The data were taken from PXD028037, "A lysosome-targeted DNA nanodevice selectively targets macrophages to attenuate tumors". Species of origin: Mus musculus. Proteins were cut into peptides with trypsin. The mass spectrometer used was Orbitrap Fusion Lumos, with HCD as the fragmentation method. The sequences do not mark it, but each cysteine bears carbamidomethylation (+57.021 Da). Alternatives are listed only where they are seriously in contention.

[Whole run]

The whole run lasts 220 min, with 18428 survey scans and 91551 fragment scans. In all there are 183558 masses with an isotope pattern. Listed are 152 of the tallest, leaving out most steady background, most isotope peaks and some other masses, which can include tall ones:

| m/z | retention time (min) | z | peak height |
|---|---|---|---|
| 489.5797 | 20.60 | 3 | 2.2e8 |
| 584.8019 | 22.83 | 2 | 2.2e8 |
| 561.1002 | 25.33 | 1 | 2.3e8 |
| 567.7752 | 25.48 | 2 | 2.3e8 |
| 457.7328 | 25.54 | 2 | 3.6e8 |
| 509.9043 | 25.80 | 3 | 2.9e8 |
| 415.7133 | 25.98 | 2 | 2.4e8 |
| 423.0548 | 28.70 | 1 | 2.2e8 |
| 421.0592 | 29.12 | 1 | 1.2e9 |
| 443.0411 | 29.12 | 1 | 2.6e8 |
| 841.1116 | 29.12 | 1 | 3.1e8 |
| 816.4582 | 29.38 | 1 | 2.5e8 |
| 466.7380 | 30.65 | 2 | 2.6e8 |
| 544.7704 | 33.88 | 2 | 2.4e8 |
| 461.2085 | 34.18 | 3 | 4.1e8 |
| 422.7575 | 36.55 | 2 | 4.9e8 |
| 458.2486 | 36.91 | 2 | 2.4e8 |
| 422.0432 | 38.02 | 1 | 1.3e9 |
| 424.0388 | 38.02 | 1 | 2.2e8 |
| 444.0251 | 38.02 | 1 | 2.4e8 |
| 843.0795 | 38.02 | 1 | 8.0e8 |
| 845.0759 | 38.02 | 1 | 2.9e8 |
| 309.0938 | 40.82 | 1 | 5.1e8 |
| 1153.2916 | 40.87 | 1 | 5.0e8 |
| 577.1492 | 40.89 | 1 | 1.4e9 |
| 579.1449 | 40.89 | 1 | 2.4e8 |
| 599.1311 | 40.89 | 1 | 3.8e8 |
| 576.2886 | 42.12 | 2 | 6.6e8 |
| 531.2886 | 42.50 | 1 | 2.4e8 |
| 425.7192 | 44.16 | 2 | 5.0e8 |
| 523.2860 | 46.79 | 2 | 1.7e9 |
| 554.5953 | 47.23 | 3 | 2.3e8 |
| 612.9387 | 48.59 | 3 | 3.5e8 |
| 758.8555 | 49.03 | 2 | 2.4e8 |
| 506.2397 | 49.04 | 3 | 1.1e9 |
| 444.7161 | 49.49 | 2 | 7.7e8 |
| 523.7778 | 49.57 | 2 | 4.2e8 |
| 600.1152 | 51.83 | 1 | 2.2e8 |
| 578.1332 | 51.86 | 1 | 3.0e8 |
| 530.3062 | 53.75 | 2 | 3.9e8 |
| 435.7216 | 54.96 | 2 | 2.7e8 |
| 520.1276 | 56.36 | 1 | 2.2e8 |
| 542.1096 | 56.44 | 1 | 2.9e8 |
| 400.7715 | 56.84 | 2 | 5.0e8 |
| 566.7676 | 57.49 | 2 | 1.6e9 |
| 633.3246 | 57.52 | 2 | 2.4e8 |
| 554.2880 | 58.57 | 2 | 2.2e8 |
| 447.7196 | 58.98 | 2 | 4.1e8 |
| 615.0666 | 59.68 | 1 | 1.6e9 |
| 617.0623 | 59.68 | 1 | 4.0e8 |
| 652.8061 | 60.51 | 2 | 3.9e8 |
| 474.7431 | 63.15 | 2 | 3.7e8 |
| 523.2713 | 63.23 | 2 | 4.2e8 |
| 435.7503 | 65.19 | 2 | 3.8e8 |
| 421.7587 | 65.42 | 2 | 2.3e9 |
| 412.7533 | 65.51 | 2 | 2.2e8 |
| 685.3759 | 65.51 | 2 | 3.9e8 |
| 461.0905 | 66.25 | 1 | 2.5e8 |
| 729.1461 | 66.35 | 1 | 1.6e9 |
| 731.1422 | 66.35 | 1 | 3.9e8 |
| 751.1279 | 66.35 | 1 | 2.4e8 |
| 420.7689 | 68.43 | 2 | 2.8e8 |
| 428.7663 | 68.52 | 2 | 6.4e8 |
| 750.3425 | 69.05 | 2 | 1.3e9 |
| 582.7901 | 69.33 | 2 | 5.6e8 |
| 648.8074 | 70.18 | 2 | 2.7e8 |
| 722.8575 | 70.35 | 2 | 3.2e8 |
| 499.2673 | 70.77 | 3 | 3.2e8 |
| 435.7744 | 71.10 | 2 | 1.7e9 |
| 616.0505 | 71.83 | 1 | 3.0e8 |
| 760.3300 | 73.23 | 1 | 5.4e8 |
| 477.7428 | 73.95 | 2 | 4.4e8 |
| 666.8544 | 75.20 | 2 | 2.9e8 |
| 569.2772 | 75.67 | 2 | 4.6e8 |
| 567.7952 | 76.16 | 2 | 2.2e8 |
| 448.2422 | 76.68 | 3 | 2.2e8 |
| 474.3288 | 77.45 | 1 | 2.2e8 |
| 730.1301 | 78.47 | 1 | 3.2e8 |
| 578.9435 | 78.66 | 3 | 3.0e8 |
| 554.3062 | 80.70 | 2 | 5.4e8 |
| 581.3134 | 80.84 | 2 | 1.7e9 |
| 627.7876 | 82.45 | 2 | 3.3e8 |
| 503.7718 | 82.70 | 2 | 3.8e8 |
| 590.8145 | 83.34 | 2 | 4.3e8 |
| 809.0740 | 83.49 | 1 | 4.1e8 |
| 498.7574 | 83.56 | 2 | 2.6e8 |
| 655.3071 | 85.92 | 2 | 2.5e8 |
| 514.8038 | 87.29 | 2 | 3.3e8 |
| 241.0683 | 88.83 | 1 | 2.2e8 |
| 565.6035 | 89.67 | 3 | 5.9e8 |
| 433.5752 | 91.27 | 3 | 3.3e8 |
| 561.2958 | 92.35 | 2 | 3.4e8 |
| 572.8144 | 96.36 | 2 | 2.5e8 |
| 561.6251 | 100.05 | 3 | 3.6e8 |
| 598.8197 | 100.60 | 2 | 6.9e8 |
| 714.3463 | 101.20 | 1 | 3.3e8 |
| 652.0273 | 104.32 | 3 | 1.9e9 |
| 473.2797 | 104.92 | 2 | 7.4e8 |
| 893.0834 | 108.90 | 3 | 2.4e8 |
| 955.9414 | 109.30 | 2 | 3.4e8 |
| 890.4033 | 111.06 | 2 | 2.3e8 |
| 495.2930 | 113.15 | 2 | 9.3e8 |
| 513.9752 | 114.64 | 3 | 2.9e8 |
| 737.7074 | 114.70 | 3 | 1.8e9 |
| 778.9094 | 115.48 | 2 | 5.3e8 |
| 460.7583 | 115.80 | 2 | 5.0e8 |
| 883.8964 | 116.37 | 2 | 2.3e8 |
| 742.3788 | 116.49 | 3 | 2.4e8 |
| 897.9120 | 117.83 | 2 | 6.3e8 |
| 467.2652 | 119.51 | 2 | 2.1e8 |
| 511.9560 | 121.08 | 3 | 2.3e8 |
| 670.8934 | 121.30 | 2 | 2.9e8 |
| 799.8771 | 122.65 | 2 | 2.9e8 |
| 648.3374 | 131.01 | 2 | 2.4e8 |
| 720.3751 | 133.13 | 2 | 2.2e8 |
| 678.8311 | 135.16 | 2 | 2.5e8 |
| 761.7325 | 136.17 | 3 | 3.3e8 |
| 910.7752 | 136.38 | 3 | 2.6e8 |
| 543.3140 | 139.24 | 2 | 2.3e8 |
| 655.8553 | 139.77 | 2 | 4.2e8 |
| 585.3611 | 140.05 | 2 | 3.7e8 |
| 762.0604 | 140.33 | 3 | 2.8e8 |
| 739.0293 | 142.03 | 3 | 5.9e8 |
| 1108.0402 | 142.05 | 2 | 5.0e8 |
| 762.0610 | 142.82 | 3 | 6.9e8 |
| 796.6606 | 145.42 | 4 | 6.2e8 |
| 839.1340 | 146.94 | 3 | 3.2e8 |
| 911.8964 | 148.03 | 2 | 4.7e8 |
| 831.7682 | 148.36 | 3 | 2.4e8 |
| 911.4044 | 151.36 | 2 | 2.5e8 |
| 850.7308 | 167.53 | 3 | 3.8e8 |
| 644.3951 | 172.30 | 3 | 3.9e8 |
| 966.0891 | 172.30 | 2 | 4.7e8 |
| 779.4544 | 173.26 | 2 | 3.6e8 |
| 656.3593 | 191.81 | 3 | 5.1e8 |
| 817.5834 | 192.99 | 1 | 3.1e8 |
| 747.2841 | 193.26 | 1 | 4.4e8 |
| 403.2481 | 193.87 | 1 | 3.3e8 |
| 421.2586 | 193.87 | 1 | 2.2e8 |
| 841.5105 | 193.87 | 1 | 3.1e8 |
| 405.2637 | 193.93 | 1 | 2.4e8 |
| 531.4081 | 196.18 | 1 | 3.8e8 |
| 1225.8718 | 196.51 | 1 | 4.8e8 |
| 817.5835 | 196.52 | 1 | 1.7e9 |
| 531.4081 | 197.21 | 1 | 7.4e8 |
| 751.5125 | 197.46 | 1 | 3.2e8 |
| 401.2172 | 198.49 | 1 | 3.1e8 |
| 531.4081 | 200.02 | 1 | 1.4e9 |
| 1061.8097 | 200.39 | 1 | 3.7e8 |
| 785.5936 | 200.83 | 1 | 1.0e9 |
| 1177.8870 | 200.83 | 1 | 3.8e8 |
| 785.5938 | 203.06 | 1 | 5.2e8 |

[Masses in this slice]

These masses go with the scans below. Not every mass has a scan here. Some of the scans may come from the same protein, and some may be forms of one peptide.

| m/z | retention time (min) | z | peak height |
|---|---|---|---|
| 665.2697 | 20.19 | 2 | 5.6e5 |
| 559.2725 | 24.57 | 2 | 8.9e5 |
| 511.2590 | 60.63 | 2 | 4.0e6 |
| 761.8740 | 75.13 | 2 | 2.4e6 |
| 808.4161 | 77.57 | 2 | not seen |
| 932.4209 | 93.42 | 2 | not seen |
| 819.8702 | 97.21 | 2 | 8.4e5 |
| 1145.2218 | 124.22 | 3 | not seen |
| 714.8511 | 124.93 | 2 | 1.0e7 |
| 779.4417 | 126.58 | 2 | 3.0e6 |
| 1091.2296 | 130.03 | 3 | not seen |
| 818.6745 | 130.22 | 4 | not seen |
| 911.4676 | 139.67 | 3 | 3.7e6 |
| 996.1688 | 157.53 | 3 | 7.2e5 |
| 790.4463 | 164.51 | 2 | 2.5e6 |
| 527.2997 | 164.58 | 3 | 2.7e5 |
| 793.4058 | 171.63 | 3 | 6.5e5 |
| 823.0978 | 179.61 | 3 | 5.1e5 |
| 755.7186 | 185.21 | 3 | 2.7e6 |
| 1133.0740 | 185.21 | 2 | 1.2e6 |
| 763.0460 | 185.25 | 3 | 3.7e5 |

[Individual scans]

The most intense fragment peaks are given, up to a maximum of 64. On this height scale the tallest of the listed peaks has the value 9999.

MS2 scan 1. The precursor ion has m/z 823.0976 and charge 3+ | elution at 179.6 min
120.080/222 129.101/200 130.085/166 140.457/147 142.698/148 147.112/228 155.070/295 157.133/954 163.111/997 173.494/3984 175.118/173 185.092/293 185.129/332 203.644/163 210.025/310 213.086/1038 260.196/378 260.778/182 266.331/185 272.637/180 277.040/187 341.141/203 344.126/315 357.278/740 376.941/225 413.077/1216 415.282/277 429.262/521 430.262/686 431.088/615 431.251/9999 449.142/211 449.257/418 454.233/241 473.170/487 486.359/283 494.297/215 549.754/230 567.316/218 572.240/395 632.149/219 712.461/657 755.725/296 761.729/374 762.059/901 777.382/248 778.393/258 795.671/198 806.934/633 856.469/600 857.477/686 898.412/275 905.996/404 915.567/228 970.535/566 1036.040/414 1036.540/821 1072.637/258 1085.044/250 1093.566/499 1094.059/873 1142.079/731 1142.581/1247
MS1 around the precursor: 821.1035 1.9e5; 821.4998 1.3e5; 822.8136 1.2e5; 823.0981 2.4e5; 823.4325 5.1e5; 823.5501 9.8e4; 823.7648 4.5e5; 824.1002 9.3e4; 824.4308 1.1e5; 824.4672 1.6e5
Ions assigned: nothing assigned
Peptide matches: no peptide assigned

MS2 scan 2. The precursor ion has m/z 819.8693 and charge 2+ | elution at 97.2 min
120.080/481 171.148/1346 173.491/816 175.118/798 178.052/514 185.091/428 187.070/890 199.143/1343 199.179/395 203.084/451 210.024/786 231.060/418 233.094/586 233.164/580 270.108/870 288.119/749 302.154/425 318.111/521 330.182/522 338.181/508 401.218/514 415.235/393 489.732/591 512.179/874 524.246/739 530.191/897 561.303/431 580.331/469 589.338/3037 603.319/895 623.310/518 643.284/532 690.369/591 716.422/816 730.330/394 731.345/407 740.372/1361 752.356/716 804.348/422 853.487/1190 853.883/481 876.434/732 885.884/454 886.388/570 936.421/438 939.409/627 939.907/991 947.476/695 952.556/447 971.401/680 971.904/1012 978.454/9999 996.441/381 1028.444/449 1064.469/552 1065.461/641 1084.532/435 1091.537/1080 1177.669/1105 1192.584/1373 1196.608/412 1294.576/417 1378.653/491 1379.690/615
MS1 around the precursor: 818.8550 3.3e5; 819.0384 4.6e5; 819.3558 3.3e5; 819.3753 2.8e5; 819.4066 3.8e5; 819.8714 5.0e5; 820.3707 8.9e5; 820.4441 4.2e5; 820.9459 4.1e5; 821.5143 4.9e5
Ions assigned: 175.12 -> y1 +R, 338.18 -> y2 +Y, 524.25 -> y4 +GE, 623.31 -> y5 +V, 752.36 -> y6 +E, 978.45 -> y8 +PE, 489.73 -> y8++, 1091.54 -> y9 +L, 1192.58 -> y10 +T, 1378.65 -> y12 +GE, 318.11 -> b3 +EMG, 530.19 -> b5-H2O, 643.28 -> b6-H2O, 233.09 -> a2, 270.11 -> int GET-H2O, 288.12 -> int GET
Peptide matches:
  EMGETLPEEVGEYR [very high]

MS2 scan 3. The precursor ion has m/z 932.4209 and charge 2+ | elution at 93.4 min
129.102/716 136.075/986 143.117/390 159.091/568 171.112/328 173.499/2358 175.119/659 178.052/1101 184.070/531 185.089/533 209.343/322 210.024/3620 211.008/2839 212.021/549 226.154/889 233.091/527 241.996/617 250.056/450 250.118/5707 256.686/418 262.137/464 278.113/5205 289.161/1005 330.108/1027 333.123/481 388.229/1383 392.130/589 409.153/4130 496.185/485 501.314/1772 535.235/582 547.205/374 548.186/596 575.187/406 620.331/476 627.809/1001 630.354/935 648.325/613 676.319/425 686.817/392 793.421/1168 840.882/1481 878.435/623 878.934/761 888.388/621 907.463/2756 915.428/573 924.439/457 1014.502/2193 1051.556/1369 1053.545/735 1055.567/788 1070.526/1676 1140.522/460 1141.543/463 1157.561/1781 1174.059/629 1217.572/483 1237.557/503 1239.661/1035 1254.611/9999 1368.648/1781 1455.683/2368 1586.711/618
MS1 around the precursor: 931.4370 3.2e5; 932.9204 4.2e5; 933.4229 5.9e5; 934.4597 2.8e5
Ions assigned: 175.12 -> y1 +R, 289.16 -> y2 +N, 388.23 -> y3 +V, 501.31 -> y4 +I, 630.35 -> y5 +E, 793.42 -> y6 +Y, 907.46 -> y7 +N, 1070.53 -> y8 +Y, 1157.56 -> y9 +S, 1254.61 -> y10 +P, 627.81 -> y10++, 1368.65 -> y11 +N, 1455.68 -> y12 +S, 1586.71 -> y13 +M, 278.11 -> b2 +NY, 409.15 -> b3 +M, 496.19 -> b4 +S, 1140.52 -> y9-NH3, 676.32 -> y11-NH3++, 392.13 -> b3-NH3, 250.12 -> a2, 333.12 -> int MSN, 136.08 -> imm Y
Peptide matches:
  NYMSNPSYNYEIVNR [very high]

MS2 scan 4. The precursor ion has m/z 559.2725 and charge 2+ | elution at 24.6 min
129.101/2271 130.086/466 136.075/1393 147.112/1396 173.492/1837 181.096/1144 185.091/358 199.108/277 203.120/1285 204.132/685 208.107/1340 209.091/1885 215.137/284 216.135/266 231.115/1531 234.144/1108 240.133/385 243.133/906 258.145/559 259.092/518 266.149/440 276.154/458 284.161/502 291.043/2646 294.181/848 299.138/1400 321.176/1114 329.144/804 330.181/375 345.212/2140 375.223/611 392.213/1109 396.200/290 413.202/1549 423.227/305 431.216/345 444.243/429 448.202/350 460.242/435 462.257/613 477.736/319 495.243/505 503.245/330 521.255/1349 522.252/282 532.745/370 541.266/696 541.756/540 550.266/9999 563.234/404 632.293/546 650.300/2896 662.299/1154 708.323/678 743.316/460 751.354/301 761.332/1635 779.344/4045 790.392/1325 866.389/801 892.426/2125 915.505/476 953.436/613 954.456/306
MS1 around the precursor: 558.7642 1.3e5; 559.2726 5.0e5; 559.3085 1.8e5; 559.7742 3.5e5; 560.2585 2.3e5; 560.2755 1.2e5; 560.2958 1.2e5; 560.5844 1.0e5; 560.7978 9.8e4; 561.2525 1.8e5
Ions assigned: 147.11 -> y1 +K, 234.14 -> y2 +S, 321.18 -> y3 +S, 392.21 -> y4 +A, 521.26 -> y5 +E, 650.30 -> y6 +E, 779.34 -> y7 +E, 892.43 -> y8 +I, 495.24 -> y9++ +P, 129.10 -> y1-H2O, 130.09 -> y1-NH3, 216.14 -> y2-H2O, 503.25 -> y5-H2O, 632.29 -> y6-H2O, 761.33 -> y7-H2O, 208.11 -> b2-H2O, 209.09 -> b2-NH3, 708.32 -> b6-H2O, 866.39 -> b8-H2O, 550.27 -> p-H2O++, 215.14 -> int IE-CO, 243.13 -> int IE, 259.09 -> int EE
Peptide matches:
  QPIEEEASSK [very high]

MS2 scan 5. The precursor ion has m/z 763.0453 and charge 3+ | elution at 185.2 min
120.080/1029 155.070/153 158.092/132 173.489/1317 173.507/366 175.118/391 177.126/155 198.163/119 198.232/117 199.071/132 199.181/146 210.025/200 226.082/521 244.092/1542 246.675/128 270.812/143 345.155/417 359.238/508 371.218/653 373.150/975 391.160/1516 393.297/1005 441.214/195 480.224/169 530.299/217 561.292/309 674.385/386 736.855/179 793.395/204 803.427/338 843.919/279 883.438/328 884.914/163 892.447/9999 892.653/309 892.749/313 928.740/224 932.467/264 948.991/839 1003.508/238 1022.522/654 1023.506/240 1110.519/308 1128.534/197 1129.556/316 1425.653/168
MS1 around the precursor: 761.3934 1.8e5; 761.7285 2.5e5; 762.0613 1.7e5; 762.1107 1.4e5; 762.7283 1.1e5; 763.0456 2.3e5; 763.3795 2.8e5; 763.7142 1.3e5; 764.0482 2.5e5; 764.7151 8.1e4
Ions assigned: nothing assigned
Peptide matches: unassigned

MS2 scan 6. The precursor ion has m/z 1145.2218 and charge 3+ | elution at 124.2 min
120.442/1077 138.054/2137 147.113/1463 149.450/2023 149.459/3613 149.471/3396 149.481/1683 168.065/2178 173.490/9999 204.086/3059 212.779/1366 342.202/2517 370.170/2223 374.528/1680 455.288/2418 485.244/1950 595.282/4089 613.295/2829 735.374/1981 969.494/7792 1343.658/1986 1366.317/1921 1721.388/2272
Ions assigned: 147.11 -> y1 +K, 969.49 -> y9, 485.24 -> y9++, 1343.66 -> y12 +PYN, 370.17 -> b4, 613.30 -> b7 +GSV, 595.28 -> b7-H2O
Peptide matches:
  QPSGGSVPVSPGPPSGLEPTSSSPYNPPDLEEAAK at M+1 [low]

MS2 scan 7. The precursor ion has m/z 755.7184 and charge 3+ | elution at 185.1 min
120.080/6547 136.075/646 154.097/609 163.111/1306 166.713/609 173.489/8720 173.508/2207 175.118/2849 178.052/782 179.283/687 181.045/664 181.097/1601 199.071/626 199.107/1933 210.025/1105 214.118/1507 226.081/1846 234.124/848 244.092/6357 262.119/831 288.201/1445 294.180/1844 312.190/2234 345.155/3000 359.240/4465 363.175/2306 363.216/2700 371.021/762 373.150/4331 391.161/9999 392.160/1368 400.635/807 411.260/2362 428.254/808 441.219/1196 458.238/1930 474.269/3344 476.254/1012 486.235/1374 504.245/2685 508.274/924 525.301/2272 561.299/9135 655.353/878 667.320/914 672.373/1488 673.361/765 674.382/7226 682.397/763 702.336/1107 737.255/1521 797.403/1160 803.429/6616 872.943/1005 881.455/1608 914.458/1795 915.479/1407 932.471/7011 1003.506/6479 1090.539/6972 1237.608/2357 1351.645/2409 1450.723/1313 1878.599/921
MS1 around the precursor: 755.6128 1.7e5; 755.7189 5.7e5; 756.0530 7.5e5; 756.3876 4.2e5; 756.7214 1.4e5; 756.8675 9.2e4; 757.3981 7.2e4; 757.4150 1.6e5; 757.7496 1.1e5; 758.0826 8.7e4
Ions assigned: 175.12 -> y1 +R, 288.20 -> y2 +I, 359.24 -> y3 +A, 474.27 -> y4 +D, 561.30 -> y5 +S, 674.38 -> y6 +I, 803.43 -> y7 +E, 932.47 -> y8 +E, 1003.51 -> y9 +A, 1090.54 -> y10 +S, 1237.61 -> y11 +F, 1351.65 -> y12 +N, 1450.72 -> y13 +V, 881.46 -> y16++ +PTI, 244.09 -> b2 +EN, 391.16 -> b3 +F, 504.25 -> b4 +I, 702.34 -> b6 +PT, 914.46 -> y8-H2O, 667.32 -> y12-H2O++, 872.94 -> y16-NH3++, 226.08 -> b2-H2O, 373.15 -> b3-H2O, 486.24 -> b4-H2O, 476.25 -> a4, 181.10 -> int PT-H2O, 199.11 -> int PT, 214.12 -> int VN, 234.12 -> int NF-CO, 262.12 -> int NF, 294.18 -> int IPT-H2O, 312.19 -> int IPT, 411.26 -> int PTIV, 525.30 -> int PTIVN, 672.37 -> int PTIVNF, 120.08 -> imm F
Peptide matches:
  ENFIPTIVNFSAEEISDAIR [very high]

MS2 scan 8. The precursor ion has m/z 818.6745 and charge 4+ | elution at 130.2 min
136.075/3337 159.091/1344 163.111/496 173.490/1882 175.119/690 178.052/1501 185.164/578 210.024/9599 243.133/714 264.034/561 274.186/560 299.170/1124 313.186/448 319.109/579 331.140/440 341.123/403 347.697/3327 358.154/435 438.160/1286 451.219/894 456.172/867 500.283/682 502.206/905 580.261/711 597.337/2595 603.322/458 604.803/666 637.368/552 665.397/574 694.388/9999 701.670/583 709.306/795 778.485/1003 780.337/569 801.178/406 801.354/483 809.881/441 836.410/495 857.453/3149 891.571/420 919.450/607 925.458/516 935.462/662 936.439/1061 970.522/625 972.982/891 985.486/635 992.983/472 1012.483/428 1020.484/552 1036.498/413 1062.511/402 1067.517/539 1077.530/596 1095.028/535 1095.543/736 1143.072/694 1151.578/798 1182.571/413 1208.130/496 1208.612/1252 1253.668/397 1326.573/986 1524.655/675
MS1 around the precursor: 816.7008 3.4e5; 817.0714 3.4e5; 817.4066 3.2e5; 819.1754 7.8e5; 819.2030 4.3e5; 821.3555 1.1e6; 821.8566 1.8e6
Ions assigned: 175.12 -> y1 +R, 274.19 -> y2 +V, 500.28 -> y4 +PE, 597.34 -> y5 +P, 299.17 -> y5++, 694.39 -> y6 +P, 347.70 -> y6++, 857.45 -> y7 +Y, 970.52 -> y8 +I, 451.22 -> b4, 580.26 -> b5 +E, 709.31 -> b6 +E, 780.34 -> b7 +A, 1326.57 -> b12, 1524.66 -> b14 +PT, 1095.03 -> b21++, 1151.58 -> b22++ +I, 1208.13 -> b23++ +I, 1143.07 -> b22-NH3++, 243.13 -> int IE, 313.19 -> int PSK, 136.08 -> imm Y
Peptide matches:
  (-17.03)-QPIEEEASSKEDPTPSKPVVGIIYPPPEVR [high]

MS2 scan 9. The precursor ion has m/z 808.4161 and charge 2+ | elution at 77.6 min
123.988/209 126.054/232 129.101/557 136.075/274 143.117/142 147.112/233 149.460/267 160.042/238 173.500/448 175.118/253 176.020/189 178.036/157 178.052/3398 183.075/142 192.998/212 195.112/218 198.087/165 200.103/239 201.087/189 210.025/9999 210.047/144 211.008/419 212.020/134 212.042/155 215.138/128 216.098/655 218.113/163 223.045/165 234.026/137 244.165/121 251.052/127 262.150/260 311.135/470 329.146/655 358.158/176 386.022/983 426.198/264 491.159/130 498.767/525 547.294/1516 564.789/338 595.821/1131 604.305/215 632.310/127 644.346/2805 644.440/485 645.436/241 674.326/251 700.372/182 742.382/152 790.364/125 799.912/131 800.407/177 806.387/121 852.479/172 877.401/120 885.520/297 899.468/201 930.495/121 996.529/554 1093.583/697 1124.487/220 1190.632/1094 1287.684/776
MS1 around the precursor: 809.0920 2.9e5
Ions assigned: 175.12 -> y1 +R, 262.15 -> y2 +S, 674.33 -> y5 +PWE, 899.47 -> y7 +PK, 996.53 -> y8 +P, 498.77 -> y8++, 1093.58 -> y9 +P, 547.29 -> y9++, 1190.63 -> y10 +P, 595.82 -> y10++, 1287.68 -> y11 +P, 644.35 -> y11++, 201.09 -> b2 +(+42.01)-AS, 329.15 -> b3 +Q, 426.20 -> b4 +P, 183.08 -> b2-H2O, 311.14 -> b3-H2O
Peptide matches:
  (+42.01)-ASQPPPPPKPWESR [very high]

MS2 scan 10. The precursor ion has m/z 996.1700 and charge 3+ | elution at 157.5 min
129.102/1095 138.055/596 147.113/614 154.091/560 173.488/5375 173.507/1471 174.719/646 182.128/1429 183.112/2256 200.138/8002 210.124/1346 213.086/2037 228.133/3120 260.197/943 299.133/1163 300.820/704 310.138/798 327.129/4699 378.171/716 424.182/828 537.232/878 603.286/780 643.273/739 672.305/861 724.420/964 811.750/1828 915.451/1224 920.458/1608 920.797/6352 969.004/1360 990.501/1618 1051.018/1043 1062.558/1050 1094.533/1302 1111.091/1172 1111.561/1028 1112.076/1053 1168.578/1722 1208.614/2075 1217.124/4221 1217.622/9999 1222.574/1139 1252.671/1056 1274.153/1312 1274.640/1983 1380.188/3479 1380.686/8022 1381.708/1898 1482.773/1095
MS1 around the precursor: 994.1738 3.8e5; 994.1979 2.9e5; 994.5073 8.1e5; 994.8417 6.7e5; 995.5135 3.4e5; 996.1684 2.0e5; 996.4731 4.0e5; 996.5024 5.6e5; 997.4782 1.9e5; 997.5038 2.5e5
Ions assigned: 147.11 -> y1 +K, 260.20 -> y2 +L, 724.42 -> y6, 1252.67 -> y11, 1381.71 -> y12 +E, 1482.77 -> y13 +T, 1062.56 -> y19++, 1168.58 -> y21++ +PD, 1217.12 -> y22++ +P, 1274.15 -> y23++ +N, 1380.19 -> y25++ +PD, 920.46 -> y25+++, 228.13 -> b2 +QV, 129.10 -> y1-H2O, 1111.56 -> y20-NH3++, 1208.61 -> y22-NH3++, 210.12 -> b2-H2O, 537.23 -> b5-NH3, 200.14 -> a2, 990.50 -> p-NH3+++, 310.14 -> int PPD, 327.13 -> int PDN, 424.18 -> int PDNP, 1217.62 -> y22++ isotope, 1380.69 -> y25++ isotope
Peptide matches:
  QVPDNPPDLEEAAKTEAENTITYSLLK [high]

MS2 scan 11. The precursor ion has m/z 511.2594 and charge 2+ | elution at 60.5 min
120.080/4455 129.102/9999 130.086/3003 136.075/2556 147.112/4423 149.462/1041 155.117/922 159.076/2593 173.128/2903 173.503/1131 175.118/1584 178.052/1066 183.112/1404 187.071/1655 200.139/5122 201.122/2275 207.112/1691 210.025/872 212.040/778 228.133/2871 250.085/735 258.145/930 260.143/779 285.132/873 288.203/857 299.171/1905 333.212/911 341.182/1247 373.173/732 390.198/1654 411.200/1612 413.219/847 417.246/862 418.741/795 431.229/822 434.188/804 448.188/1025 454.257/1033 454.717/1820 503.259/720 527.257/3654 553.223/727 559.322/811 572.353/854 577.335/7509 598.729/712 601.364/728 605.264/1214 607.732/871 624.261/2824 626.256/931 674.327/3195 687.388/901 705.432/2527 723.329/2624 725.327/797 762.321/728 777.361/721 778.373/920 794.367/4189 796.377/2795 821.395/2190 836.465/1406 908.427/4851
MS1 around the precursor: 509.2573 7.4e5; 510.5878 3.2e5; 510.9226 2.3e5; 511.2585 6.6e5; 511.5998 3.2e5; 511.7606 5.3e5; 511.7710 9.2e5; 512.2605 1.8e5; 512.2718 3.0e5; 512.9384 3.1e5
Ions assigned: 147.11 -> y1 +K, 390.20 -> y3 +NE, 527.26 -> y4 +H, 674.33 -> y5 +F, 821.40 -> y6 +F, 411.20 -> y6++, 908.43 -> y7 +S, 454.72 -> y7++, 201.12 -> b2 +IS, 129.10 -> y1-H2O, 130.09 -> y1-NH3, 258.15 -> y2-H2O, 373.17 -> y3-NH3, 183.11 -> b2-H2O, 173.13 -> a2, 120.08 -> imm F
Peptide matches:
  ISFFHNEK [very high]
Likely also present: DAMKPFSVK [z=2] - 187.07 -> b2, 333.21 -> y3, 577.34 -> y5, 705.43 -> y6, 777.36 -> b7, 836.47 -> y7

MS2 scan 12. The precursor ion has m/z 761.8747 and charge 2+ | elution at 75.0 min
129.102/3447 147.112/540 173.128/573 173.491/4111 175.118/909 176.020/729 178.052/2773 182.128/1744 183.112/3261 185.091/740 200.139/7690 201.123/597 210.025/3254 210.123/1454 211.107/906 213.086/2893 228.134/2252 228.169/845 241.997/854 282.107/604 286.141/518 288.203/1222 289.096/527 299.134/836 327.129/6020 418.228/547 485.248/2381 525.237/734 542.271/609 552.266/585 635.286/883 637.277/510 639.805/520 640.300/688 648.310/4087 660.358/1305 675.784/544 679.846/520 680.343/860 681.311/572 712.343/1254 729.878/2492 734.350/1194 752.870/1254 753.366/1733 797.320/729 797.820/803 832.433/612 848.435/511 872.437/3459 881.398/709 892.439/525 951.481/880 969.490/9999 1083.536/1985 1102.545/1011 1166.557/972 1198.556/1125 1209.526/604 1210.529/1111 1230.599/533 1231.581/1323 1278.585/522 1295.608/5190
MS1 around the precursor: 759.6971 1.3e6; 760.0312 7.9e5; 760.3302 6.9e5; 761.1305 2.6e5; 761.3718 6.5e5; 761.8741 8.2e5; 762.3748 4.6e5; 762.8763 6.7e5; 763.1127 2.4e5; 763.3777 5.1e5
Relative to scan 10, this peptide measures about 1463.75 Da lighter. Shared peaks include scan 10's b2 and y1. Moved by the same mass, divided by the ion's charge: scan 10's y22++ to 485.25 (y9++ here), y23++ to 542.27 (y10++ here), y25++ to 648.31 (y12++ here).
Ions assigned: 147.11 -> y1 +K, 418.23 -> y4 +EAA, 660.36 -> y6 +LE, 872.44 -> y8 +PD, 969.49 -> y9 +P, 485.25 -> y9++, 1083.54 -> y10 +N, 542.27 -> y10++, 1198.56 -> y11 +D, 1295.61 -> y12 +P, 648.31 -> y12++, 228.13 -> b2 +QV, 129.10 -> y1-H2O, 201.12 -> y2-NH3, 951.48 -> y9-H2O, 1278.59 -> y12-NH3, 639.81 -> y12-NH3++, 210.12 -> b2-H2O, 211.11 -> b2-NH3, 200.14 -> a2, 752.87 -> p-H2O++, 753.37 -> p-NH3++, 185.09 -> int PD-CO, 213.09 -> int PD, 327.13 -> int PDN, 552.27 -> int PPDLE, 681.31 -> int PPDLEE
Peptide matches:
  QVPDNPPDLEEAAK [very high]

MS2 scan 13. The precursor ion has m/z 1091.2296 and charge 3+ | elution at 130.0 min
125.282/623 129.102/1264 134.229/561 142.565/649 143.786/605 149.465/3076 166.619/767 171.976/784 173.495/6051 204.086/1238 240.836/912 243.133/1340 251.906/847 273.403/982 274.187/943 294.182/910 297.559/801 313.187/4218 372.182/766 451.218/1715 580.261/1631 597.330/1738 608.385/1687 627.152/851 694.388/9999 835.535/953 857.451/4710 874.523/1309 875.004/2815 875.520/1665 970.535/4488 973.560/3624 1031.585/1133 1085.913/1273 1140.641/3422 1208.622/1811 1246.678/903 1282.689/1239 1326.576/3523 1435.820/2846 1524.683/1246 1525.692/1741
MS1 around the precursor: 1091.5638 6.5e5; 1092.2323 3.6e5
The same neutral mass as scan 8, in a different charge state and at about the same time. Recurring here: that scan's b4, b5, b12, y2, y5, y6, y7 and y8.
Ions assigned: 274.19 -> y2 +VR, 597.33 -> y5 +PPE, 694.39 -> y6 +P, 857.45 -> y7 +Y, 970.54 -> y8 +I, 1140.64 -> y10 +GI, 1435.82 -> y13 +PVV, 973.56 -> y18++, 1246.68 -> y23++, 451.22 -> b4, 580.26 -> b5 +E, 1326.58 -> b12, 294.18 -> a3, 243.13 -> int IE, 313.19 -> int PSK
Peptide matches:
  (-17.03)-QPIEEEASSKEDPTPSKPVVGIIYPPPEVR [high]

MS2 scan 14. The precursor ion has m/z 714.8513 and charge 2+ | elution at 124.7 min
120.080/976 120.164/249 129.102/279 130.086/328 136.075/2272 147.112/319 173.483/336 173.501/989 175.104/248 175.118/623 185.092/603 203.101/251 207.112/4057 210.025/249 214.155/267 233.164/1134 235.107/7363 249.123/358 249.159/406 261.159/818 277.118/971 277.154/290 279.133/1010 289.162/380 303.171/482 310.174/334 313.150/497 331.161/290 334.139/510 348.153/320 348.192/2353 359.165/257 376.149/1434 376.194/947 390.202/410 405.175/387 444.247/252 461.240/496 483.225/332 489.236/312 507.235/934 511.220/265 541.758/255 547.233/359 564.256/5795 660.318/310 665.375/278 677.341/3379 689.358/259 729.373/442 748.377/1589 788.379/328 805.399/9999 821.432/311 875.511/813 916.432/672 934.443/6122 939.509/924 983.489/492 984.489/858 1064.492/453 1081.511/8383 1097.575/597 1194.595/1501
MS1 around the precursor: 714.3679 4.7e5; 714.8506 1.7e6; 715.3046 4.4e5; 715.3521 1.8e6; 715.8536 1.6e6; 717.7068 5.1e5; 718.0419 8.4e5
Ions assigned: 175.12 -> y1 +R, 289.16 -> y2 +N, 376.19 -> y3 +S, 507.24 -> y4 +M, 564.26 -> y5 +G, 677.34 -> y6 +L, 748.38 -> y7 +A, 805.40 -> y8 +G, 934.44 -> y9 +E, 1081.51 -> y10 +F, 1194.60 -> y11 +I, 235.11 -> b2 +AY, 348.19 -> b3 +I, 359.17 -> y3-NH3, 547.23 -> y5-NH3, 660.32 -> y6-NH3, 788.38 -> y8-NH3, 916.43 -> y9-H2O, 1064.49 -> y10-NH3, 207.11 -> a2, 233.16 -> int IF-CO, 249.12 -> int FE-CO, 249.16 -> int YI-CO, 261.16 -> int IF, 277.12 -> int FE, 277.15 -> int YI, 334.14 -> int FEG, 390.20 -> int IFE, 405.18 -> int FEGA, 120.08 -> imm F, 136.08 -> imm Y
Peptide matches:
  AYIFEGALGMSNR [very high]

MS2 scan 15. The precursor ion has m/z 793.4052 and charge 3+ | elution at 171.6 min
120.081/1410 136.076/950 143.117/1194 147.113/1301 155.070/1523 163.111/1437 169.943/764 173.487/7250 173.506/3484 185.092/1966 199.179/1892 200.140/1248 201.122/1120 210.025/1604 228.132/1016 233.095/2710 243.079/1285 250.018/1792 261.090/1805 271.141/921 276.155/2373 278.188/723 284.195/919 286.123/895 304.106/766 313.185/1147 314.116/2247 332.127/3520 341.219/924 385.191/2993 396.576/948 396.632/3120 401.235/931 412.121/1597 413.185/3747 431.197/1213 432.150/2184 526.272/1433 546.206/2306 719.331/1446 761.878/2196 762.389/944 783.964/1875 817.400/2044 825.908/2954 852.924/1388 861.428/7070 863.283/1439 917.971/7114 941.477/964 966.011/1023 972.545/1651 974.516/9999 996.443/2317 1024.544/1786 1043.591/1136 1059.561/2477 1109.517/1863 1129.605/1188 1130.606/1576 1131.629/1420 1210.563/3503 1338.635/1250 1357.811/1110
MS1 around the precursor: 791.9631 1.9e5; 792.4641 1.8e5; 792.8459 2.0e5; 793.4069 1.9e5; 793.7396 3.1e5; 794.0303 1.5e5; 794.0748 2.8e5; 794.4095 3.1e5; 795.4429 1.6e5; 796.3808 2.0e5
Ions assigned: 147.11 -> y1 +K, 276.16 -> y2 +E, 719.33 -> y6, 996.44 -> y8 +NY, 1109.52 -> y9 +I, 1210.56 -> y10 +T, 1338.64 -> y11 +Q, 761.88 -> y13++ +AL, 825.91 -> y14++ +Q, 861.43 -> y15++ +A, 917.97 -> y16++ +I, 974.52 -> y17++ +L, 1059.56 -> y19++ +AV, 261.09 -> b2 +EM, 332.13 -> b3 +A, 431.20 -> b4 +V, 817.40 -> y14-NH3++, 852.92 -> y15-NH3++, 243.08 -> b2-H2O, 314.12 -> b3-H2O, 413.19 -> b4-H2O, 526.27 -> b5-H2O, 233.10 -> a2, 200.14 -> int IN-CO, 228.13 -> int IN, 271.14 -> int AQA, 284.20 -> int AVL, 313.19 -> int IAQ, 136.08 -> imm Y
Peptide matches:
  EMAVLIAQALQTINYGRDDEK [very high]

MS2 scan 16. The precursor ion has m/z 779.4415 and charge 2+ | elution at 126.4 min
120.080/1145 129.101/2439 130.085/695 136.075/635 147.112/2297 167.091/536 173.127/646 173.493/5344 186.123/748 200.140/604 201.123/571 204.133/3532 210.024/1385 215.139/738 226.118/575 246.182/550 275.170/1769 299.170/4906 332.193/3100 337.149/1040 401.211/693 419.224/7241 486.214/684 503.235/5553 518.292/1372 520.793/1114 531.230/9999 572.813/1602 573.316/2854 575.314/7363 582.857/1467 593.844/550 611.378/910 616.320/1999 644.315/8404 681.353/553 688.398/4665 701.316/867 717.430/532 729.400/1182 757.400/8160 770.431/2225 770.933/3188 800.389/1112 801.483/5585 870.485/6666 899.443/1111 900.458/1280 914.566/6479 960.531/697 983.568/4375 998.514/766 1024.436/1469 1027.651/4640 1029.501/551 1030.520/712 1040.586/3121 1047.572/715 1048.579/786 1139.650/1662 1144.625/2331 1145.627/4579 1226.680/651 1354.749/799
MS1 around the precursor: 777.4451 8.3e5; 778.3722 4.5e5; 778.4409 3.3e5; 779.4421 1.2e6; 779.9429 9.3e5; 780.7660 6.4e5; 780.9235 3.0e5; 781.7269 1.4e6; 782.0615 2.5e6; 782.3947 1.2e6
Ions assigned: 147.11 -> y1 +K, 204.13 -> y2 +G, 275.17 -> y3 +A, 332.19 -> y4 +G, 419.22 -> y5 +S, 518.29 -> y6 +V, 575.31 -> y7 +G, 688.40 -> y8 +I, 801.48 -> y9 +L, 914.57 -> y10 +L, 1027.65 -> y11 +L, 582.86 -> y12++ +H, 337.15 -> b3 +(-17.03)-QPQ, 531.23 -> b5 +GH, 644.32 -> b6 +L, 757.40 -> b7 +L, 870.49 -> b8 +L, 983.57 -> b9 +I, 1040.59 -> b10 +G, 520.79 -> b10++, 1139.65 -> b11 +V, 1226.68 -> b12 +S, 1354.75 -> b14 +GA, 129.10 -> y1-H2O, 130.09 -> y1-NH3, 186.12 -> y2-H2O, 401.21 -> y5-H2O, 503.24 -> a5, 616.32 -> a6, 729.40 -> a7, 770.43 -> p-H2O++, 770.93 -> p-NH3++, 226.12 -> int PQ
Peptide matches:
  (-17.03)-QPQGHLLLIGVSGAGK [very high]

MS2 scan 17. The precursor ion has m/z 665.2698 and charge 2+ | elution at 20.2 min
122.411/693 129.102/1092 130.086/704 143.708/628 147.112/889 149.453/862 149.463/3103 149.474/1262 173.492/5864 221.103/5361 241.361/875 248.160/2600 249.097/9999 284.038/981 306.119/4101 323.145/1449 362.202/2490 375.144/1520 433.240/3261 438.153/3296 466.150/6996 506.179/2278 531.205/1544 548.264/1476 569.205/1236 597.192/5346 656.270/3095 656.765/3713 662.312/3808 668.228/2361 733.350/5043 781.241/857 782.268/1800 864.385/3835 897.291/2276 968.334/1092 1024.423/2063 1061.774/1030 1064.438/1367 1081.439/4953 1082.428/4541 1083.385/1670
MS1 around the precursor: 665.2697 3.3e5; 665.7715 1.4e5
Ions assigned: 147.11 -> y1 +K, 248.16 -> y2 +T, 362.20 -> y3 +N, 433.24 -> y4 +A, 548.26 -> y5 +D, 662.31 -> y6 +N, 733.35 -> y7 +A, 864.39 -> y8 +M, 1024.42 -> y9 +C, 1081.44 -> y10 +G, 249.10 -> b2 +(-17.03)-QH, 306.12 -> b3 +G, 466.15 -> b4 +C, 597.19 -> b5 +M, 668.23 -> b6 +A, 782.27 -> b7 +N, 897.29 -> b8 +D, 968.33 -> b9 +A, 129.10 -> y1-H2O, 130.09 -> y1-NH3, 323.15 -> y6-NH3++, 221.10 -> a2, 438.15 -> a4, 656.27 -> p-H2O++
Peptide matches:
  (-17.03)-QHGCMANDANTK [very high]

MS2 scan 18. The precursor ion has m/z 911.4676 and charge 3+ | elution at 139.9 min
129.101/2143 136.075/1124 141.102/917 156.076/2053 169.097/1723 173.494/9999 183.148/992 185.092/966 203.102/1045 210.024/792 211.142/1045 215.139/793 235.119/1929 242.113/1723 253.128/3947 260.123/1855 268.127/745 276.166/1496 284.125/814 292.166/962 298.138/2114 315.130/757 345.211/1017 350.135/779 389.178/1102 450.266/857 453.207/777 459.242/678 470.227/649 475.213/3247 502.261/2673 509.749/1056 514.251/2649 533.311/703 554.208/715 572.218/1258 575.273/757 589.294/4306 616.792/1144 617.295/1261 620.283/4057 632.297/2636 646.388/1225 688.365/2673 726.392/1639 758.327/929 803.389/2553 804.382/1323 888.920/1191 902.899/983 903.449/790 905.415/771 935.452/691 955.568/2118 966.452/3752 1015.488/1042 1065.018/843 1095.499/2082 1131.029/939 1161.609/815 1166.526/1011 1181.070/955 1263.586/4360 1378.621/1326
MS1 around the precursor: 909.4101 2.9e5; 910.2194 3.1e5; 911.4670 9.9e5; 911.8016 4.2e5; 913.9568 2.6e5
Ions assigned: nothing assigned
Peptide matches: not identified
Several fragments fit a peptide of similar m/z: YKPAPLATLPSTLDPAEYDVSPETR [z=3] - 276.17 -> y2, 292.17 -> b2, 502.26 -> y4, 589.29 -> y5, 688.37 -> y6, 803.39 -> y7, 955.57 -> b9, 966.45 -> y8, 1095.50 -> y9, 1166.53 -> y10, 1263.59 -> y11

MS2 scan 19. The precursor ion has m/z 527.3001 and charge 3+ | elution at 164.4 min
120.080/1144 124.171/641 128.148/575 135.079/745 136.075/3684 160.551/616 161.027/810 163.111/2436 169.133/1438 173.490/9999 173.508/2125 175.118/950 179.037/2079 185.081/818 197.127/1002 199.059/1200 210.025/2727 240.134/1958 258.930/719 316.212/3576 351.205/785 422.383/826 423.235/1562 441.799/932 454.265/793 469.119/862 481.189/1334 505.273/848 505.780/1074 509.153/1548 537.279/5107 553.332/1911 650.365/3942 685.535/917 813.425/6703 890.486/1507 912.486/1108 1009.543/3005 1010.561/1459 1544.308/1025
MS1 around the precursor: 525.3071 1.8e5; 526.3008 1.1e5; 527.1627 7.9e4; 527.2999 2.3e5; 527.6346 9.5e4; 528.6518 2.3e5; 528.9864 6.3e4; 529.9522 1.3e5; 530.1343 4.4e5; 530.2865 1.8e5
Ions assigned: 175.12 -> y1 +R, 423.24 -> y3 +FT, 537.28 -> y4 +N, 650.37 -> y5 +L, 813.43 -> y6 +Y, 912.49 -> y7 +V, 1009.54 -> y8 +P, 505.27 -> y8++, 240.13 -> b3-H2O, 553.33 -> b6-H2O, 169.13 -> int PV-CO, 197.13 -> int PV, 120.08 -> imm F, 136.08 -> imm Y
Peptide matches:
  ASVVTLPVYLNFTR [very high]

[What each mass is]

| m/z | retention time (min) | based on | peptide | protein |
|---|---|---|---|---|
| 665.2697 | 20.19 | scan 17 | (-17.03)-QHGCMANDANTK | Arfgap2 |
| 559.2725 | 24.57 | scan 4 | QPIEEEASSK | Sf3a1 |
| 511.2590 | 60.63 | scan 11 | ISFFHNEK | Fcgr2 (or a close relative) |
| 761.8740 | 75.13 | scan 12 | QVPDNPPDLEEAAK | a variant or close relative of Fcgr2 |
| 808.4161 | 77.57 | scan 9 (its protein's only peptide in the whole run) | (+42.01)-ASQPPPPPKPWESR | Pex13 (rests on one peptide) |
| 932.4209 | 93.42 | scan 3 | NYMSNPSYNYEIVNR | Dync1h1 |
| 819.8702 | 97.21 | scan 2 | EMGETLPEEVGEYR | Fcgr2 |
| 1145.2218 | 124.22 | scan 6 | QPSGGSVPVSPGPPSGLEPTSSSPYNPPDLEEAAK at M+1 (uncertain) | Fcgr2, if the peptide is right |
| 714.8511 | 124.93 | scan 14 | AYIFEGALGMSNR | Vma21 |
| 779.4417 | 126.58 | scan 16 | (-17.03)-QPQGHLLLIGVSGAGK | Dync1h1 |
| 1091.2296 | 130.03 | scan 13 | (-17.03)-QPIEEEASSKEDPTPSKPVVGIIYPPPEVR | Sf3a1 |
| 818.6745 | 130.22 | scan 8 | (-17.03)-QPIEEEASSKEDPTPSKPVVGIIYPPPEVR | Sf3a1 |
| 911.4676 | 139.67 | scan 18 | no label | - |
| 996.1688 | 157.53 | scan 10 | QVPDNPPDLEEAAKTEAENTITYSLLK | a variant or close relative of Fcgr2 |
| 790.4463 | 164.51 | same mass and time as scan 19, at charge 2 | ASVVTLPVYLNFTR | Dync1h1 |
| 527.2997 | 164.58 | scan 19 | ASVVTLPVYLNFTR | Dync1h1 |
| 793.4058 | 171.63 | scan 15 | EMAVLIAQALQTINYGRDDEK | Impa2 |
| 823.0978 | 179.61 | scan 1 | no label | - |
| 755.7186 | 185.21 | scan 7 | ENFIPTIVNFSAEEISDAIR | Dync1h1 |
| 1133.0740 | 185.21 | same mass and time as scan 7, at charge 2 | ENFIPTIVNFSAEEISDAIR | Dync1h1 |
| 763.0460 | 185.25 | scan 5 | no label | - |

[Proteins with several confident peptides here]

- Scans 2, 10, 11 and 12: 4 peptides of Low affinity immunoglobulin gamma Fc region receptor II (Fcgr2, P08101) or of its close relatives. Scan 6 may belong here too.
- Scans 3, 7, 16 and 19: 4 peptides of Cytoplasmic dynein 1 heavy chain 1 (Dync1h1, Q9JHU4). These scans cover residues 2926-2941, 3343-3362, 3368-3382 and 4600-4613 of its 4644 residues.
- Scans 4, 8 and 13: 2 peptides of Splicing factor 3A subunit 1 (Sf3a1, Q8K4Z5). These scans cover residues 21-50 of its 791 residues.